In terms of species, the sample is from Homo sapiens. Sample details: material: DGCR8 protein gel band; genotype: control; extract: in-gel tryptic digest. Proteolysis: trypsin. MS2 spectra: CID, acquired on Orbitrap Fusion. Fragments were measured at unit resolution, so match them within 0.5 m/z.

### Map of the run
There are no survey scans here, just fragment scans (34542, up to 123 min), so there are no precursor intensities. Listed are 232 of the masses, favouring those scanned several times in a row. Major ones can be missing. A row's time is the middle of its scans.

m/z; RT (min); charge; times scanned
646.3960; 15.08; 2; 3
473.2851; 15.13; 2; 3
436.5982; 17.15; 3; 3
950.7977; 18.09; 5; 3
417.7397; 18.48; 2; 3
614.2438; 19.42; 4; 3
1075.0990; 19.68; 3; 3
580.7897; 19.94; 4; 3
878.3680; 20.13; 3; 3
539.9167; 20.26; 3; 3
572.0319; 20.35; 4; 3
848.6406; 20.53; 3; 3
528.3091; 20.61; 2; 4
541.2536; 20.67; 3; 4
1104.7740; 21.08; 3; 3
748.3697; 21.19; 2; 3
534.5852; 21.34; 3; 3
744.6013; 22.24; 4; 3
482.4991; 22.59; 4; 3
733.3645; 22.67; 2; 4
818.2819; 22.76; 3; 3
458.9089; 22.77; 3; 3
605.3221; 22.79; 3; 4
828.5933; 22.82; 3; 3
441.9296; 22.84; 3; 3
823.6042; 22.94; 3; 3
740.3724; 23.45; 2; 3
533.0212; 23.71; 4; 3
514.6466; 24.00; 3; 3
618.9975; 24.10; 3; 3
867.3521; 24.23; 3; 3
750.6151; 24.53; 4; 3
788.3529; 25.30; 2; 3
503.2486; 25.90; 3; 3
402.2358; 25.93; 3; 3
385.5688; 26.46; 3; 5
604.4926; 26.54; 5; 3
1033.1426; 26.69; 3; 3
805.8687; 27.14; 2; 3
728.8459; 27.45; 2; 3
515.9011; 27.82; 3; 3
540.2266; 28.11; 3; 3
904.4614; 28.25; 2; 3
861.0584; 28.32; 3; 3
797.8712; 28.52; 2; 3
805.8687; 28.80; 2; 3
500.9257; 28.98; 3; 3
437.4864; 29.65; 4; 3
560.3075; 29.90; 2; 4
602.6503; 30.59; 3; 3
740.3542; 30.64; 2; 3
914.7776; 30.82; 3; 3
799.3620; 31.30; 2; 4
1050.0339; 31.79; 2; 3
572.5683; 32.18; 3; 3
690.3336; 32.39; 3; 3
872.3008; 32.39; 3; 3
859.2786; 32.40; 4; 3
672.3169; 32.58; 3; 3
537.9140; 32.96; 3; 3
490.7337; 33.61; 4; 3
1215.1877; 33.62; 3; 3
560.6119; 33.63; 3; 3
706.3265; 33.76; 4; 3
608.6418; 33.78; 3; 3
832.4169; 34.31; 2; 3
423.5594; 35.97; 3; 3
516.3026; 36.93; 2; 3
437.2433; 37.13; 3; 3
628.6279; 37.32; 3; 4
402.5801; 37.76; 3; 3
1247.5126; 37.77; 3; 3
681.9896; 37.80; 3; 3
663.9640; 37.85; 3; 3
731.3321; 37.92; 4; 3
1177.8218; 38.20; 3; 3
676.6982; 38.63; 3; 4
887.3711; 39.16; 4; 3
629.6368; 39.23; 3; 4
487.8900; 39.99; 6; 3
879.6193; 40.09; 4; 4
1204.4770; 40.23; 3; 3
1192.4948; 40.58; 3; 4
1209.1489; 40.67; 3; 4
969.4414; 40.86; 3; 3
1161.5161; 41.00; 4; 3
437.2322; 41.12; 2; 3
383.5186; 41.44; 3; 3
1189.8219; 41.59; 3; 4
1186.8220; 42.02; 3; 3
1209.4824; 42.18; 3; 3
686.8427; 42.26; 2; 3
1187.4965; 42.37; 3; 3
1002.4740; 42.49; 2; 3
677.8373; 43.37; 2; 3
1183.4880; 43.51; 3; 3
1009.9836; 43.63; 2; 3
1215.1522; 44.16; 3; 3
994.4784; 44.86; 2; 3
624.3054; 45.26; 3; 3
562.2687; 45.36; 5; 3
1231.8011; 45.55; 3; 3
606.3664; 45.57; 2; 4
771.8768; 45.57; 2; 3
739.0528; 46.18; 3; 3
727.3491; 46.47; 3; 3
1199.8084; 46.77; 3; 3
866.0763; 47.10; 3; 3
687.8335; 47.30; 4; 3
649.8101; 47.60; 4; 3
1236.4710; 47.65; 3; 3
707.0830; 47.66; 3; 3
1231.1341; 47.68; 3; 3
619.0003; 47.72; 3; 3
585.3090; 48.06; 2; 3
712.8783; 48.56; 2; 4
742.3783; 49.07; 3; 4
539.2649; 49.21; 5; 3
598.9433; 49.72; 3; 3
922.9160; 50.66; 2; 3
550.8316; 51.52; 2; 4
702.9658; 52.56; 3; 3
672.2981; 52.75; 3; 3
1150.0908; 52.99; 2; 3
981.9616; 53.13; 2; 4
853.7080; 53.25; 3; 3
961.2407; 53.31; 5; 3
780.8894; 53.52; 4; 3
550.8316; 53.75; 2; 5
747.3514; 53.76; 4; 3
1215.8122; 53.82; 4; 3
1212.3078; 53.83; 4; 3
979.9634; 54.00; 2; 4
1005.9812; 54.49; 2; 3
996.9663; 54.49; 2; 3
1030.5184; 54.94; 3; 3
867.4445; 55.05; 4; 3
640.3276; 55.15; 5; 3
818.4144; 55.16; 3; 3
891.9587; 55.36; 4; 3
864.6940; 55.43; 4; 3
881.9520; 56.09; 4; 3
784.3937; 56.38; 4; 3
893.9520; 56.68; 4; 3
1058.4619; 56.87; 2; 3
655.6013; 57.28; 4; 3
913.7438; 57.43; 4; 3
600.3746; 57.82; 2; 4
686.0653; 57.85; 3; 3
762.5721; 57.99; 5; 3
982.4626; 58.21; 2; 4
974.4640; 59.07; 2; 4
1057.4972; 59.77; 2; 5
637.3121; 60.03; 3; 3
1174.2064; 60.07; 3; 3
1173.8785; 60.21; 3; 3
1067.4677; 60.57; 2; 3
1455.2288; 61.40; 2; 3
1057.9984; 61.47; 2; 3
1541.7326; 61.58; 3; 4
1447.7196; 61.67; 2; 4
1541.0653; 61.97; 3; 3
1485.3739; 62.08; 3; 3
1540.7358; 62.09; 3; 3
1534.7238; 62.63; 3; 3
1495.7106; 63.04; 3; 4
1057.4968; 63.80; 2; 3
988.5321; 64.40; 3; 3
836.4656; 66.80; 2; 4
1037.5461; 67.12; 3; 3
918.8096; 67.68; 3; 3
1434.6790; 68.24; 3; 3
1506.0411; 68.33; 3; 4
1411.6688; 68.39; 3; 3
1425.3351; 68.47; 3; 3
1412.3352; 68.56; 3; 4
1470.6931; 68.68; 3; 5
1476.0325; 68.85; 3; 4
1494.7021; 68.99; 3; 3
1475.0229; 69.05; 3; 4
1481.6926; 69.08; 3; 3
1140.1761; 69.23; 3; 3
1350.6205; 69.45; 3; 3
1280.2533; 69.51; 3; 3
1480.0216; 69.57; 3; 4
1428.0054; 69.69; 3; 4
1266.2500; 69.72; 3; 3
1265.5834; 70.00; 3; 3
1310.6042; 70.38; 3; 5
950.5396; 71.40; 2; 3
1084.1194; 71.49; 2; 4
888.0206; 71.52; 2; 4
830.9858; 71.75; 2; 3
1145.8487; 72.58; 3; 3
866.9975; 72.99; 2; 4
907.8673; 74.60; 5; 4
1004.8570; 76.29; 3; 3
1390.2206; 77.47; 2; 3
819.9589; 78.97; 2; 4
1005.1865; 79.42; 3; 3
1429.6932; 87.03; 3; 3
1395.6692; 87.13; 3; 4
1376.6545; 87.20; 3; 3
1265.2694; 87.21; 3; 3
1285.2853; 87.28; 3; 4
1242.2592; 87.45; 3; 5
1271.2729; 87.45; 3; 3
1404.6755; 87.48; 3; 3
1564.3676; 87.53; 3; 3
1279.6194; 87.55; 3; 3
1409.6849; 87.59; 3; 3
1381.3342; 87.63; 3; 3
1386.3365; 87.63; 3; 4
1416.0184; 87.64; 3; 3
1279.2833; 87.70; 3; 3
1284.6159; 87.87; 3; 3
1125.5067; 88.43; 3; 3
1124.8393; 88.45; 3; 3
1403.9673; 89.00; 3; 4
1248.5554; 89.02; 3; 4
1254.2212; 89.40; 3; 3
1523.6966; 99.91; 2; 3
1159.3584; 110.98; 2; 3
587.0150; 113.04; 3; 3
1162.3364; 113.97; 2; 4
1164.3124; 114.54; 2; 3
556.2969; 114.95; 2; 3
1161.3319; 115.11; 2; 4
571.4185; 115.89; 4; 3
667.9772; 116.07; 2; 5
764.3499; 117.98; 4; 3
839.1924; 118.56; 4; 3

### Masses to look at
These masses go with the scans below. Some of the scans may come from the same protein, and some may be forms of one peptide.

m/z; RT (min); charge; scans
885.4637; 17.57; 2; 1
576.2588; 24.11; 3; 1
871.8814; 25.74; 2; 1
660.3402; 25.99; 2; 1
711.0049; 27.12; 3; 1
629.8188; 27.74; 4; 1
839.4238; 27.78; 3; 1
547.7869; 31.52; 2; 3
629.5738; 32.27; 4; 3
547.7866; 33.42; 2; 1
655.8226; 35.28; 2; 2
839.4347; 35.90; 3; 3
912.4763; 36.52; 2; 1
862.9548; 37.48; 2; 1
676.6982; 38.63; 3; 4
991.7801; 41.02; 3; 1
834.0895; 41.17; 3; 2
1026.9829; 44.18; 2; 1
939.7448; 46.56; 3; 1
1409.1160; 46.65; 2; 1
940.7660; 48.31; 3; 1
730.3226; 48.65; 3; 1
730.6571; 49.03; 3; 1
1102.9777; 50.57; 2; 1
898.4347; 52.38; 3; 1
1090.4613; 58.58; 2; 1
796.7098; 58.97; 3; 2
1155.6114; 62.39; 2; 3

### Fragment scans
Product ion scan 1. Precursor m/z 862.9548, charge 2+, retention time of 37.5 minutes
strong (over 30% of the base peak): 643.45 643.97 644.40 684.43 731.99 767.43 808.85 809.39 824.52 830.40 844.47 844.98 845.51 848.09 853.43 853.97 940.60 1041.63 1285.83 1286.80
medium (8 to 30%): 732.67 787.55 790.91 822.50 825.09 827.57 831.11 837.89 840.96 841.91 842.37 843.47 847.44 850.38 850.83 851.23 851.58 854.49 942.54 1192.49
Suggested sequence: no reliable match

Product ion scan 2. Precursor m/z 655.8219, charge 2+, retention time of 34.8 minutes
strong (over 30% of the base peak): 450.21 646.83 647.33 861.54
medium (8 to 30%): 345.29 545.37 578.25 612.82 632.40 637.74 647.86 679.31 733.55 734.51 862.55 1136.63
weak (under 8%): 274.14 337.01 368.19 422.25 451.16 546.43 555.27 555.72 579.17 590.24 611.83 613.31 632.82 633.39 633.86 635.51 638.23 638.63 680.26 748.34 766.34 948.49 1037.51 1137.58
Suggested sequence: NAC[Trioxidation]LQTSSLAVR
Confidence: 0.85
Explained peaks:
274.14 → y2
345.29 → y3
545.37 → y5
632.40 → y6
733.55 → y7
861.54 → y8
337.01 → b3
450.21 → b4
578.25 → b5
679.31 → b6
766.34 → b7
1037.51 → b10
1136.63 → b11
748.34 → b7-H2O
948.49 → b9-H2O
422.25 → a4
646.83 → precursor-H2O++
451.16 → b4 M+1
546.43 → y5 M+1
579.17 → b5 M+1
680.26 → b6 M+1
734.51 → y7 M+1
862.55 → y8 M+1
1137.58 → b11 M+1

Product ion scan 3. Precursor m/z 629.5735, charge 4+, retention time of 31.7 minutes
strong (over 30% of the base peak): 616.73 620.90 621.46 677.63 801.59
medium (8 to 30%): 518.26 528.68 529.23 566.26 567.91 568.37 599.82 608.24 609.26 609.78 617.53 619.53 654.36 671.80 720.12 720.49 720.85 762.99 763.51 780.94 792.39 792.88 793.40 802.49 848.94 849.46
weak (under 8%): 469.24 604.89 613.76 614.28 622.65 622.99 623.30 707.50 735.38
Suggested sequence: QTQQRPTDM[Oxidation]SALNNLFGPQKPK
Confidence: 0.90
Explained peaks:
654.36 → y6
707.50 → y13++
780.94 → y14++
677.63 → y18+++
469.24 → b4-NH3
735.38 → b13-H2O++
801.59 → y7 or b14++

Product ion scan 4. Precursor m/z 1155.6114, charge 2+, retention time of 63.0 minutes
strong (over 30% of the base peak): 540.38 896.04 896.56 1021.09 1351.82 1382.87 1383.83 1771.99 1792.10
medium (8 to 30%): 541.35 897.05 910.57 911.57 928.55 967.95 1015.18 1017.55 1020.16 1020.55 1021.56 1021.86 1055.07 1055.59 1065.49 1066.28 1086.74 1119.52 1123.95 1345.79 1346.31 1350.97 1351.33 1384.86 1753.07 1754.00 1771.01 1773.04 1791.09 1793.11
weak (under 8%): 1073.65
Suggested sequence: M[Oxidation]TLGTPPTLPNFNALSVPPAGAK
Confidence: 0.60
Explained peaks:
540.38 → y6
1382.87 → y14
1791.09 → y18
896.04 → y18++
928.55 → b9
1771.01 → b17
1753.07 → b17-H2O
910.57 → y10 or b9-H2O
541.35 → y6 M+1
1383.83 → y14 M+1
1771.99 → b17 M+1
1792.10 → y18 M+1

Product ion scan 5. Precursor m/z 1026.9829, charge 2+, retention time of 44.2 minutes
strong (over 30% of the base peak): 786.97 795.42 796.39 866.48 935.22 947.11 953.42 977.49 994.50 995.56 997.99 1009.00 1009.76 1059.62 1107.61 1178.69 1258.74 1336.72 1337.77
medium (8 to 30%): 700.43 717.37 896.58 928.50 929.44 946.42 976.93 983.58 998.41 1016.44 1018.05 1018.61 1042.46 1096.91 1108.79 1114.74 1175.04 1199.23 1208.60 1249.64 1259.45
Suggested sequence: C[Carbamidomethyl]LSENISAAIQAN[Deamidated]GEM[Oxidation]VTK
Confidence: 0.75
Explained peaks:
795.42 → y7
866.48 → y8
994.50 → y9
1107.61 → y10
1178.69 → y11
1249.64 → y12
1336.72 → y13
947.11 → y18++
717.37 → b6
946.42 → b9
1059.62 → b10
1258.74 → b12
700.43 → b6-NH3
928.50 → b9-H2O
1042.46 → b10-NH3
1018.05 → precursor-H2O++
796.39 → y7 M+1
995.56 → y9 M+1
1108.79 → y10 M+1
1337.77 → y13 M+1

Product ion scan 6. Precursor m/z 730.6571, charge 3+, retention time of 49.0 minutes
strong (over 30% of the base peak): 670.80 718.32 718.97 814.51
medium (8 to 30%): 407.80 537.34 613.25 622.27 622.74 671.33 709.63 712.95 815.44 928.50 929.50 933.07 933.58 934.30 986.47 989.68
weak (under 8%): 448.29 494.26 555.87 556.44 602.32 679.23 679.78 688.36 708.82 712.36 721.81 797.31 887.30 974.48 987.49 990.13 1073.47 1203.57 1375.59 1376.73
Suggested sequence: IM[Oxidation]GFDFC[Carbamidomethyl]VSSTNPSEQEPK as its M+1 isotope
Confidence: 0.90
Explained peaks:
814.51 → y7
407.80 → y7++
928.50 → y8
1203.57 → y11
602.32 → y11++
887.30 → b7
986.47 → b8
1073.47 → b9
537.34 → b9++
1375.59 → b12
688.36 → b12++
613.25 → y5-NH3
622.27 → b11-H2O++
815.44 → y7 M+1
929.50 → y8 M+1
987.49 → b8 M+1
1376.73 → b12 M+1

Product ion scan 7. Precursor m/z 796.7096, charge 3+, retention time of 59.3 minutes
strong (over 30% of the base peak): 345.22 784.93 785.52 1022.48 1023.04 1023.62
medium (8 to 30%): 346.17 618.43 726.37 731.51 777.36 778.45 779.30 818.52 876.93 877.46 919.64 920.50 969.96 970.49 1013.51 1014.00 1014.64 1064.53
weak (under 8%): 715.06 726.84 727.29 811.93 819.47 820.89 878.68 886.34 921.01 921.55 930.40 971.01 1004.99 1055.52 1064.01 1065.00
Suggested sequence: DLTDTLM[Oxidation]DNM[Oxidation]SSLTSLSVSTPK
Confidence: 0.90
Explained peaks:
345.22 → y3
618.43 → y6
731.51 → y7
818.52 → y8
919.64 → y9
1022.48 → b19++
726.37 → b13-H2O++
876.93 → b16-H2O++
969.96 → b18-H2O++
1013.51 → b19-H2O++
1064.01 → b20-H2O++
778.45 → a7
819.47 → y8 M+1
920.50 → y9 M+1

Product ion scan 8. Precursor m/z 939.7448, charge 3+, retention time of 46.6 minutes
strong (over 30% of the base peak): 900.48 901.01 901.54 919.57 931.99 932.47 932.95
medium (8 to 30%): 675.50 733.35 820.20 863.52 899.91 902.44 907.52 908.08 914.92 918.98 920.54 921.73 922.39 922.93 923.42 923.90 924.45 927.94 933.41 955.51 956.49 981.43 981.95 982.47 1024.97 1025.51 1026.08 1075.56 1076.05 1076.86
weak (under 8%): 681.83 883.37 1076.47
Suggested sequence: SSASSTFTSVPSMGIGM[Dioxidation]M[Oxidation]FSTPTDNTK
Confidence: 0.20
Also possible: SSASSTFTSVPSM[Oxidation]GIGMM[Dioxidation]FSTPTDNTK (0.10); SSASSTFTSVPSM[Oxidation]GIGM[Dioxidation]MFSTPTDNTK (0.10)
The site of the modification is ambiguous.
Explained peaks (top candidate):
675.50 → y6
863.52 → y8
883.37 → y16++
931.99 → y17++
981.43 → y18++
1024.97 → y19++
1075.56 → y20++
955.51 → b10
956.49 → b10 M+1

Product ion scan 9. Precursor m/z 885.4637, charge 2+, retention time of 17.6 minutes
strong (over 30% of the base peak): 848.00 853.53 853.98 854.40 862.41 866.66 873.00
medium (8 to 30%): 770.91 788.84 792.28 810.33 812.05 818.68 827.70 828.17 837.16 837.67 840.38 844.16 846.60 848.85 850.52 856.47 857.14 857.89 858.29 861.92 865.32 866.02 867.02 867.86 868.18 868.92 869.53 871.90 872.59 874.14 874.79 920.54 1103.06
Suggested sequence: TKLEQLHIM[Oxidation]QEQQK
Confidence: 0.60
Explained peaks:
920.54 → y7
850.52 → b7

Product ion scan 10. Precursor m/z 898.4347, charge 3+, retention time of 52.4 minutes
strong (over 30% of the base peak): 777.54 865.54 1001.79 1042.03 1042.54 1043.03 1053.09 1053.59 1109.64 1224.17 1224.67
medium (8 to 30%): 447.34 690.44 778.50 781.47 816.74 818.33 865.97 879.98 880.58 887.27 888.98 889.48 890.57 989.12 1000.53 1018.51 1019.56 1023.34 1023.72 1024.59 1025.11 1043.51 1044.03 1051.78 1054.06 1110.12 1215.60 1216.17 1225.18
Suggested sequence: VFNN[Deamidated]IGADLLTGSESENKEDGLQNK
Confidence: 0.40
Also possible: VFN[Deamidated]NIGADLLTGSESENKEDGLQNK (0.40)
The site of the modification is ambiguous.
Explained peaks (top candidate):
818.33 → y15++
989.12 → y18++
1053.09 → y20++
1109.64 → y21++
1224.17 → y23++
816.74 → y23+++
865.54 → y24+++

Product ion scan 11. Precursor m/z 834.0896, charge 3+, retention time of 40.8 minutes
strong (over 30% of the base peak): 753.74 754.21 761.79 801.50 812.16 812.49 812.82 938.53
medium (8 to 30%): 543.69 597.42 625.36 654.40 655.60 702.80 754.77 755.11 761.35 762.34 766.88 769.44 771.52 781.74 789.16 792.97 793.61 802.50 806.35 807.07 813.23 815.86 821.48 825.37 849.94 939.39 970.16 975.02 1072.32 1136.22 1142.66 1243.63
Suggested sequence: QTQQ[Deamidated]RPTDMSALNNLFGPQKPK
Confidence: 0.30
Also possible: QTQ[Deamidated]QRPTDMSALNNLFGPQKPK (0.20)
The site of the modification is ambiguous.
Explained peaks (top candidate):
597.42 → y5
654.40 → y6
801.50 → y7
1142.66 → y10
1072.32 → y19++
1136.22 → y20++
625.36 → b5-H2O
938.53 → b8-H2O
802.50 → y7 M+1
939.39 → b8-H2O M+1

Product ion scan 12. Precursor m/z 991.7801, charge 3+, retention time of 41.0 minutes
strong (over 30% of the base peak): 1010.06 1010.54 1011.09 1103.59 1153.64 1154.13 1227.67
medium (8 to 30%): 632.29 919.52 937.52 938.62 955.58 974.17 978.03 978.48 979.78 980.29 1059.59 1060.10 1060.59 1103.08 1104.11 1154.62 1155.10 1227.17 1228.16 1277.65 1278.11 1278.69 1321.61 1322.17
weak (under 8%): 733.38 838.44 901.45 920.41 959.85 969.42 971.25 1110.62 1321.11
Suggested sequence: SSASSTFTSVPSM[Dioxidation]GIGMM[Oxidation]FSTPTDNTKR
Confidence: 0.15
Also possible: SSASSTFTSVPSMGIGM[Oxidation]M[Dioxidation]FSTPTDNTKR (0.15); SSASSTFTSVPSM[Dioxidation]GIGM[Oxidation]MFSTPTDNTKR (0.05)
The site of the modification is ambiguous.
Explained peaks (top candidate):
1010.06 → y18++
1059.59 → y19++
1103.08 → y20++
1153.64 → y21++
1227.17 → y22++
1277.65 → y23++
1321.11 → y24++
955.58 → b10
978.03 → b19++
838.44 → b9-H2O
937.52 → b10-H2O
938.62 → b10-H2O M+1

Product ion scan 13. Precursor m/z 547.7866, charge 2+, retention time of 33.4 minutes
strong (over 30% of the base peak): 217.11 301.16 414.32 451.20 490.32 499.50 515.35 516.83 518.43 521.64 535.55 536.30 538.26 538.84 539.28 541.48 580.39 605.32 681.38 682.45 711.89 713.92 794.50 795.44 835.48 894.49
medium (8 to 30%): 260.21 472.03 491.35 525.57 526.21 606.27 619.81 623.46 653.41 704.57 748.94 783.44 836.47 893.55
Suggested sequence: NSVLPM[Oxidation]VYR
Confidence: 0.60
Explained peaks:
681.38 → y5
794.50 → y6
893.55 → y7
301.16 → b3
414.32 → b4
538.84 → precursor-H2O++
682.45 → y5 M+1
795.44 → y6 M+1

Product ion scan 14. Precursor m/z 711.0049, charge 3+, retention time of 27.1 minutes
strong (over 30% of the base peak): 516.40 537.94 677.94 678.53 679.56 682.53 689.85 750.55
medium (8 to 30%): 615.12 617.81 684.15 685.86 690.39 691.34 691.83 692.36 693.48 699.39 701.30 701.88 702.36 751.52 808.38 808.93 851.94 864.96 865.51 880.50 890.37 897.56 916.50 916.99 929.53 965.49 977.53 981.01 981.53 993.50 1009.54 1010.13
Suggested sequence: LGEEQKYEEQM[Oxidation]AYLQQK
Confidence: 0.99
Explained peaks:
516.40 → y4
750.55 → y6
897.56 → y7
851.94 → y13++
916.50 → y14++
981.01 → y15++
1009.54 → y16++
977.53 → b8
617.81 → b10++
691.34 → b11++
808.38 → b13++
864.96 → b14++
880.50 → y7-NH3
682.53 → b11-H2O++
751.52 → y6 M+1

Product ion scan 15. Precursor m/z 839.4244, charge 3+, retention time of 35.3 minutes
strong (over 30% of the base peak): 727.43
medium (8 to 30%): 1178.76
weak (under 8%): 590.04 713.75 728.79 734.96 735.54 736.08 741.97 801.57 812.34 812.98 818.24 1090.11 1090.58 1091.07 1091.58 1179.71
Suggested sequence: QTQQRPTDM[Oxidation]SALN[Deamidated]NLFGPQKPK
Confidence: 0.15
Also possible: QTQQRPTDM[Oxidation]SALNN[Deamidated]LFGPQKPK (0.15); QTQ[Deamidated]QRPTDM[Oxidation]SALNNLFGPQKPK (0.05); QTQQ[Deamidated]RPTDM[Oxidation]SALNNLFGPQKPK (0.05)
The site of the modification is ambiguous.
Explained peaks (top candidate):
812.34 → a7

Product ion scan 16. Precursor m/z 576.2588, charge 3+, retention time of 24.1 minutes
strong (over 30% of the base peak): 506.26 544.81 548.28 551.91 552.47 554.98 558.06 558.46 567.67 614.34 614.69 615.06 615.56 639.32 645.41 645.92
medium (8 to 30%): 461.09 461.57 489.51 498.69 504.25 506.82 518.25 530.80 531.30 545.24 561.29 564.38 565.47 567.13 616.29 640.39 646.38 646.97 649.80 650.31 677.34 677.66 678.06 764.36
Suggested sequence: SLDIGNQM[Oxidation]NVSEEM[Oxidation]K
Confidence: 0.90
Explained peaks:
552.47 → y4
639.32 → y5
564.38 → y9++
649.80 → y11++
544.81 → b10++
640.39 → y5 M+1

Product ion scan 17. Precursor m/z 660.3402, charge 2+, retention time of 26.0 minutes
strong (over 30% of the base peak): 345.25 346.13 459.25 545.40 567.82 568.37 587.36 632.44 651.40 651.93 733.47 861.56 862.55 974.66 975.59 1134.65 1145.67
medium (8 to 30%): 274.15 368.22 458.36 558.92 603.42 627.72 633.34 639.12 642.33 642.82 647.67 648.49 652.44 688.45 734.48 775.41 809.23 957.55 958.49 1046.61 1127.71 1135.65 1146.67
Against scan 2, this peptide measures about 9.04 Da heavier. Recurring here: that scan's y2, y3, y5, y6, y7 and y8. Shifted by that mass: that scan's b4 to 459.25, b5 to 587.36, b6 to 688.45, b7 to 775.41, b10 to 1046.61.
Suggested sequence: NAC[Carbamidomethyl]LQTSSLAVR
Confidence: 0.99
Explained peaks:
274.15 → y2
345.25 → y3
458.36 → y4
545.40 → y5
632.44 → y6
733.47 → y7
861.56 → y8
974.66 → y9
1134.65 → y10
567.82 → y10++
603.42 → y11++
459.25 → b4
587.36 → b5
688.45 → b6
775.41 → b7
1046.61 → b10
1145.67 → b11
558.92 → y10-H2O++
1127.71 → b11-H2O
957.55 → b9-H2O or y9-NH3
651.40 → precursor-H2O++
633.34 → y6 M+1
734.48 → y7 M+1
862.55 → y8 M+1
1135.65 → y10 M+1
1146.67 → b11 M+1

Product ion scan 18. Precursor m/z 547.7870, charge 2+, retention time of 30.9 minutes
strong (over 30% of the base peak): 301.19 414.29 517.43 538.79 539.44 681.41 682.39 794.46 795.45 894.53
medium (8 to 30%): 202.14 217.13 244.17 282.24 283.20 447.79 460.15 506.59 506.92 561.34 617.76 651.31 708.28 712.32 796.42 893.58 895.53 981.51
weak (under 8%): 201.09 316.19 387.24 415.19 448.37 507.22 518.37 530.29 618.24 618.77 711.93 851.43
Suggested sequence: NSVLPM[Oxidation]VYR
Confidence: 0.40
Explained peaks:
681.41 → y5
794.46 → y6
893.58 → y7
202.14 → b2
301.19 → b3
414.29 → b4
538.79 → precursor-H2O++
415.19 → b4 M+1
682.39 → y5 M+1

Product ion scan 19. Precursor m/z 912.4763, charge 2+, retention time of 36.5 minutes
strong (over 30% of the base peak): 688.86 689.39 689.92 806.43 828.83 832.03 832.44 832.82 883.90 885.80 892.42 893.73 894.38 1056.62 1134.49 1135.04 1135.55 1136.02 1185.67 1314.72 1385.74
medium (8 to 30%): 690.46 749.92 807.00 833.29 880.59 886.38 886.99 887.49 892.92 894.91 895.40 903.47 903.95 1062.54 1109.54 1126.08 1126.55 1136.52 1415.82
Suggested sequence: VLLIAEEC[Carbamidomethyl]TKEEYVK
Confidence: 0.99
Explained peaks:
1056.62 → y8
1185.67 → y9
1314.72 → y10
1385.74 → y11
749.92 → y12++
806.43 → y13++
1415.82 → b12
903.47 → precursor-H2O++

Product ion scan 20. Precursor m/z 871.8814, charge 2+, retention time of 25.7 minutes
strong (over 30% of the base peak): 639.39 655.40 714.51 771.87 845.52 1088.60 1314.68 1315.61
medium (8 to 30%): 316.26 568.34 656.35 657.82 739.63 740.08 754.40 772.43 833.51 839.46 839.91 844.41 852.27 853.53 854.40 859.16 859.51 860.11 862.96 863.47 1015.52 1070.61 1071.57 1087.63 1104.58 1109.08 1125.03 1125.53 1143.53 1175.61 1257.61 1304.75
Relative to scan 16, the neutral mass is about 15.99 Da heavier. Shifted by that mass, divided by the ion's charge: scan 16's y4 to 568.34, y5 to 655.40, y11++ to 657.82.
Suggested sequence: SLDIGNQM[Oxidation]NVSEEM[Dioxidation]K
Confidence: 0.85
Explained peaks:
568.34 → y4
655.40 → y5
754.40 → y6
1015.52 → y8
1143.53 → y9
1257.61 → y10
1314.68 → y11
657.82 → y11++
714.51 → y12++
771.87 → y13++
316.26 → b3
1088.60 → b10
1175.61 → b11
1304.75 → b12
1125.53 → y9-H2O
1070.61 → b10-H2O
1071.57 → b10-NH3
862.96 → precursor-H2O++
656.35 → y5 M+1
1315.61 → y11 M+1

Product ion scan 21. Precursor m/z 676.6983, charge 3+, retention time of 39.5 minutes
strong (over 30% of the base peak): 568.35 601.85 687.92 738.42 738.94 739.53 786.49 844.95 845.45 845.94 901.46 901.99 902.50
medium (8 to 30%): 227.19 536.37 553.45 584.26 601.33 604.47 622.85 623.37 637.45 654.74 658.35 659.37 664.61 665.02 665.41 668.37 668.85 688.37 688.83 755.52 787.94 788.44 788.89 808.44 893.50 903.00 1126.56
Suggested sequence: LLLNVTPTVRPDADQM[Oxidation]TK
Confidence: 0.15
Also possible: LLLNVTPTVRP[Oxidation]DADQMTK (0.10); LLLNVTP[Oxidation]TVRPDADQMTK (0.10)
The site of the modification is ambiguous.
Explained peaks (top candidate):
687.92 → y12++
738.42 → y13++
787.94 → y14++
844.95 → y15++
901.46 → y16++
601.33 → y16+++
227.19 → b2
553.45 → b5
536.37 → b5-NH3
637.45 → b6-NH3
808.44 → b15-H2O++

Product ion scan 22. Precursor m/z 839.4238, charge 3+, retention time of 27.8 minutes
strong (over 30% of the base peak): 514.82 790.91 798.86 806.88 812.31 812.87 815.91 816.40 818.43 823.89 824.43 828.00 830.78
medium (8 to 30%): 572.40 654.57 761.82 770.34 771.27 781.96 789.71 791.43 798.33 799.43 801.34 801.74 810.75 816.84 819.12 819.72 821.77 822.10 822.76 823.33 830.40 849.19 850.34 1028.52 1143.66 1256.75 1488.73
Suggested sequence: QTQQRPTDM[Oxidation]SALN[Deamidated]NLFGPQKPK
Confidence: 0.80
Also possible: QTQQRP[Oxidation]TDMSALN[Deamidated]NLFGPQKPK (0.05)
The site of the modification is ambiguous.
Explained peaks (top candidate):
654.57 → y6
801.34 → y7
1028.52 → y9
514.82 → y9++
1143.66 → y10
572.40 → y10++
1256.75 → y11
1488.73 → b13
790.91 → b21+++
823.33 → b7-NH3

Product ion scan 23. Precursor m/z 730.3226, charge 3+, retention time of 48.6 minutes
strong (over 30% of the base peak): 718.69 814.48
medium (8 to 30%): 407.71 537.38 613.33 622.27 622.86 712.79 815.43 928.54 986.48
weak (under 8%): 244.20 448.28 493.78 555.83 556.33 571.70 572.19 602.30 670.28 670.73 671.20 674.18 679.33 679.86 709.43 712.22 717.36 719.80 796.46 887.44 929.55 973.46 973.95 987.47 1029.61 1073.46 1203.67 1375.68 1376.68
Suggested sequence: IM[Oxidation]GFDFC[Carbamidomethyl]VSSTNPSEQEPK
Confidence: 0.90
Explained peaks:
244.20 → y2
717.36 → y6
814.48 → y7
407.71 → y7++
928.54 → y8
1029.61 → y9
1203.67 → y11
602.30 → y11++
887.44 → b7
986.48 → b8
1073.46 → b9
537.38 → b9++
1375.68 → b12
973.46 → b17++
613.33 → y5-NH3
709.43 → b6-H2O
622.27 → b11-H2O++
679.33 → b12-H2O++
815.43 → y7 M+1
929.55 → y8 M+1
987.47 → b8 M+1
1376.68 → b12 M+1

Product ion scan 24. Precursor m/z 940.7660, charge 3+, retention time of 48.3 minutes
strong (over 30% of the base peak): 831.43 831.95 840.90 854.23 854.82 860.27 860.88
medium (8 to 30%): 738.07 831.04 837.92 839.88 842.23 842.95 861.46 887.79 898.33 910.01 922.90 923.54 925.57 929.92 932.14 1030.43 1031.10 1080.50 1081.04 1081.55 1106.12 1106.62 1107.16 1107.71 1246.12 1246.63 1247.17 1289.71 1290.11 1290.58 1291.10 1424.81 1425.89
Suggested sequence: LESPSFTGTGDTEIAHATEDLENNGSK
Confidence: 0.60
Explained peaks:
1106.62 → y10
922.90 → y17++
1080.50 → y21++
1246.12 → y24++
831.43 → y24+++
1289.71 → y25++
860.27 → y25+++
1030.43 → b20++ or y20++

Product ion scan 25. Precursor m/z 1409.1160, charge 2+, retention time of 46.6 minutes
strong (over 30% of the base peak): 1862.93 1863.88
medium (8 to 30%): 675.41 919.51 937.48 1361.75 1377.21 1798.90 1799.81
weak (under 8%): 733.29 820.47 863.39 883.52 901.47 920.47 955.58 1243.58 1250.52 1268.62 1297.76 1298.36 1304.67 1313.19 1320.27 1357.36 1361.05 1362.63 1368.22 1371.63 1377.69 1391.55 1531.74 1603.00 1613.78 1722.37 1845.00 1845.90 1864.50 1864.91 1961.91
Suggested sequence: SSASSTFTSVPSM[Oxidation]GIGMM[Dioxidation]FSTPTDNTK
Confidence: 0.20
Also possible: SSASSTFTSVPSM[Oxidation]GIGM[Dioxidation]MFSTPTDNTK (0.15)
The site of the modification is ambiguous.
Explained peaks (top candidate):
675.41 → y6
863.39 → y8
1304.67 → y11
1361.75 → y12
1531.74 → y14
883.52 → y16++
1862.93 → y17
1961.91 → y18
955.58 → b10
1845.00 → y17-H2O
1313.19 → y25-H2O++
937.48 → b10-H2O
1268.62 → b13-H2O
1362.63 → y12 M+1
1863.88 → y17 M+1

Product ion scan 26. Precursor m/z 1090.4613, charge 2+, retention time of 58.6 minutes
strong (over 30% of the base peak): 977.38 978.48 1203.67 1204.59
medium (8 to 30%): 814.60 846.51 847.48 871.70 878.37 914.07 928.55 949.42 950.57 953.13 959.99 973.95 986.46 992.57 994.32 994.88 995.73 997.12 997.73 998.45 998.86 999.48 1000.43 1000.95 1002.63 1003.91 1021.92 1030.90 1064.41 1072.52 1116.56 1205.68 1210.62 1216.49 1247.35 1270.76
Suggested sequence: IM[Oxidation]GFDFC[Trioxidation]VSSTNPSEQEPK
Confidence: 0.35
Explained peaks:
814.60 → y7
928.55 → y8
1116.56 → y10
1203.67 → y11
878.37 → b7
977.38 → b8
1064.41 → b9
949.42 → a8
978.48 → b8 M+1
1204.59 → y11 M+1

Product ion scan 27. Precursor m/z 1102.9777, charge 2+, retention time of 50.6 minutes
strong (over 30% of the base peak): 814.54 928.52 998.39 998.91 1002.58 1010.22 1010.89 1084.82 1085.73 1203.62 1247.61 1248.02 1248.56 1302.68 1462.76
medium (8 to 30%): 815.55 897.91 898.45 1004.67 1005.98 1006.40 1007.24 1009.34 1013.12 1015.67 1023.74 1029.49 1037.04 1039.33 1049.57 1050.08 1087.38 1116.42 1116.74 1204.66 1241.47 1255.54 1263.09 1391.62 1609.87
Suggested sequence: IM[Dioxidation]GFDFC[Carbamidomethyl]VSSTNPSEQEPK
Confidence: 0.35
Explained peaks:
814.54 → y7
928.52 → y8
1029.49 → y9
1116.74 → y10
1203.62 → y11
1302.68 → y12
1462.76 → y13
1609.87 → y14
1002.58 → b8
1391.62 → b12
815.55 → y7 M+1
1204.66 → y11 M+1

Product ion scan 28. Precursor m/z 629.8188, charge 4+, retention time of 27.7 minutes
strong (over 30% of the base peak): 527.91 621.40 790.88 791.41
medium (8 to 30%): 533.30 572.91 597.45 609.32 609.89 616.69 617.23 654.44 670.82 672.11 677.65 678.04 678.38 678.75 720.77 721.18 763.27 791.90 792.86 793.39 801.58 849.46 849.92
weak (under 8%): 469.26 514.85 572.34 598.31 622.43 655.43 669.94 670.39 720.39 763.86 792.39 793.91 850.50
Suggested sequence: QTQQRPTDM[Oxidation]SALN[Deamidated]NLFGPQKPK
Confidence: 0.35
Also possible: QTQQRPTDM[Oxidation]SALNN[Deamidated]LFGPQKPK (0.15)
The site of the modification is ambiguous.
Explained peaks (top candidate):
597.45 → y5
654.44 → y6
801.58 → y7
514.85 → y9++
572.34 → y10++
763.27 → y20+++
790.88 → b21+++
655.43 → y6 M+1

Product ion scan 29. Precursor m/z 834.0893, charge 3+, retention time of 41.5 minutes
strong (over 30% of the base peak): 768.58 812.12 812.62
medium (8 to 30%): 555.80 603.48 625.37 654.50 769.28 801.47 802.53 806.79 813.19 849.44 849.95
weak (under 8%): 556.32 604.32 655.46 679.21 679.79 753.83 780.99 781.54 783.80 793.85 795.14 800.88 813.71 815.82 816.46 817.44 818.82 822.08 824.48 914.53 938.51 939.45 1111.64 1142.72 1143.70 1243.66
Suggested sequence: QTQ[Deamidated]QRPTDMSALNNLFGPQKPK
Confidence: 0.15
Also possible: QTQQ[Deamidated]RPTDMSALNNLFGPQKPK (0.15); QTQQRPTDMSALNN[Deamidated]LFGPQKPK (0.10); Q[Deamidated]TQQRPTDMSALNNLFGPQKPK (0.05)
The site of the modification is ambiguous.
Explained peaks (top candidate):
654.50 → y6
801.47 → y7
914.53 → y8
1142.72 → y10
679.79 → b12++
793.85 → b14++
625.37 → b5-H2O
824.48 → b7-NH3
938.51 → b8-H2O
655.46 → y6 M+1
1143.70 → y10 M+1

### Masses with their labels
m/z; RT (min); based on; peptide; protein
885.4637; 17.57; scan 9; TKLEQLHIM[Oxidation]QEQQK (uncertain); SCYL2, if the peptide is right
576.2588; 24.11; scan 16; SLDIGNQM[Oxidation]NVSEEM[Oxidation]K; SCYL2
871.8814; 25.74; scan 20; SLDIGNQM[Oxidation]NVSEEM[Dioxidation]K; SCYL2
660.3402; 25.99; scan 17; NAC[Carbamidomethyl]LQTSSLAVR; SCYL2
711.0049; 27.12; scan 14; LGEEQKYEEQM[Oxidation]AYLQQK; E2F7
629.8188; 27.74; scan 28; QTQQRPTDM[Oxidation]SALN[Deamidated]NLFGPQKPK (only a guess); SCYL2, if the peptide is right
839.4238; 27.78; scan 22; QTQQRPTDM[Oxidation]SALN[Deamidated]NLFGPQKPK (site uncertain); SCYL2
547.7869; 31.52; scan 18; NSVLPM[Oxidation]VYR (only a guess); SCYL2, if the peptide is right
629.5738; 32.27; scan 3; QTQQRPTDM[Oxidation]SALNNLFGPQKPK; SCYL2
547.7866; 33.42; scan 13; NSVLPM[Oxidation]VYR (uncertain); SCYL2, if the peptide is right
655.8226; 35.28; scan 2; NAC[Trioxidation]LQTSSLAVR; SCYL2
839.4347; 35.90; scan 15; QTQQRPTDM[Oxidation]SALN[Deamidated]NLFGPQKPK (only a guess); SCYL2, if the peptide is right
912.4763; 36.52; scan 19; VLLIAEEC[Carbamidomethyl]TKEEYVK; SCYL2
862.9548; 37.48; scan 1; unlabelled; -
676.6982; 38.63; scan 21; LLLNVTPTVRPDADQM[Oxidation]TK (only a guess); SCYL2, if the peptide is right
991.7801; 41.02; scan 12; SSASSTFTSVPSM[Dioxidation]GIGMM[Oxidation]FSTPTDNTKR (only a guess); SCYL2, if the peptide is right
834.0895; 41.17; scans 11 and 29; QTQQ[Deamidated]RPTDMSALNNLFGPQKPK (only a guess); SCYL2, if the peptide is right
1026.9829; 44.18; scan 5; C[Carbamidomethyl]LSENISAAIQAN[Deamidated]GEM[Oxidation]VTK (uncertain); XPO1, if the peptide is right
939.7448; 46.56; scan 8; SSASSTFTSVPSMGIGM[Dioxidation]M[Oxidation]FSTPTDNTK (only a guess); SCYL2, if the peptide is right
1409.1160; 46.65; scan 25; SSASSTFTSVPSM[Oxidation]GIGMM[Dioxidation]FSTPTDNTK (only a guess); SCYL2, if the peptide is right
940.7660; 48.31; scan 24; LESPSFTGTGDTEIAHATEDLENNGSK (uncertain); NSUN2, if the peptide is right
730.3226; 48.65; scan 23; IM[Oxidation]GFDFC[Carbamidomethyl]VSSTNPSEQEPK; SCYL2
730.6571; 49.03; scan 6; IM[Oxidation]GFDFC[Carbamidomethyl]VSSTNPSEQEPK as its M+1 isotope; SCYL2
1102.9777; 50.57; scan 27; IM[Dioxidation]GFDFC[Carbamidomethyl]VSSTNPSEQEPK (only a guess); SCYL2, if the peptide is right
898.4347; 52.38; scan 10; VFNN[Deamidated]IGADLLTGSESENKEDGLQNK (only a guess); SCYL2, if the peptide is right
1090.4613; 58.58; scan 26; IM[Oxidation]GFDFC[Trioxidation]VSSTNPSEQEPK (only a guess); SCYL2, if the peptide is right
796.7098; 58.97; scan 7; DLTDTLM[Oxidation]DNM[Oxidation]SSLTSLSVSTPK; SCYL2
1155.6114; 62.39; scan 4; M[Oxidation]TLGTPPTLPNFNALSVPPAGAK (uncertain); SCYL2, if the peptide is right

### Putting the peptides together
- Scans 2, 3, 6, 7, 16, 17, 19, 20, 22 and 23: 6 peptides of SCY1-like protein 2 (SCYL2, Q6P3W7). These scans cover residues 194-212, 393-407, 494-505, 622-636, 718-739 and 829-850 of its 929 residues. Scans 4, 8, 9, 10, 11, 12, 13, 15, 18, 21, 25, 26, 27, 28 and 29 may belong here too.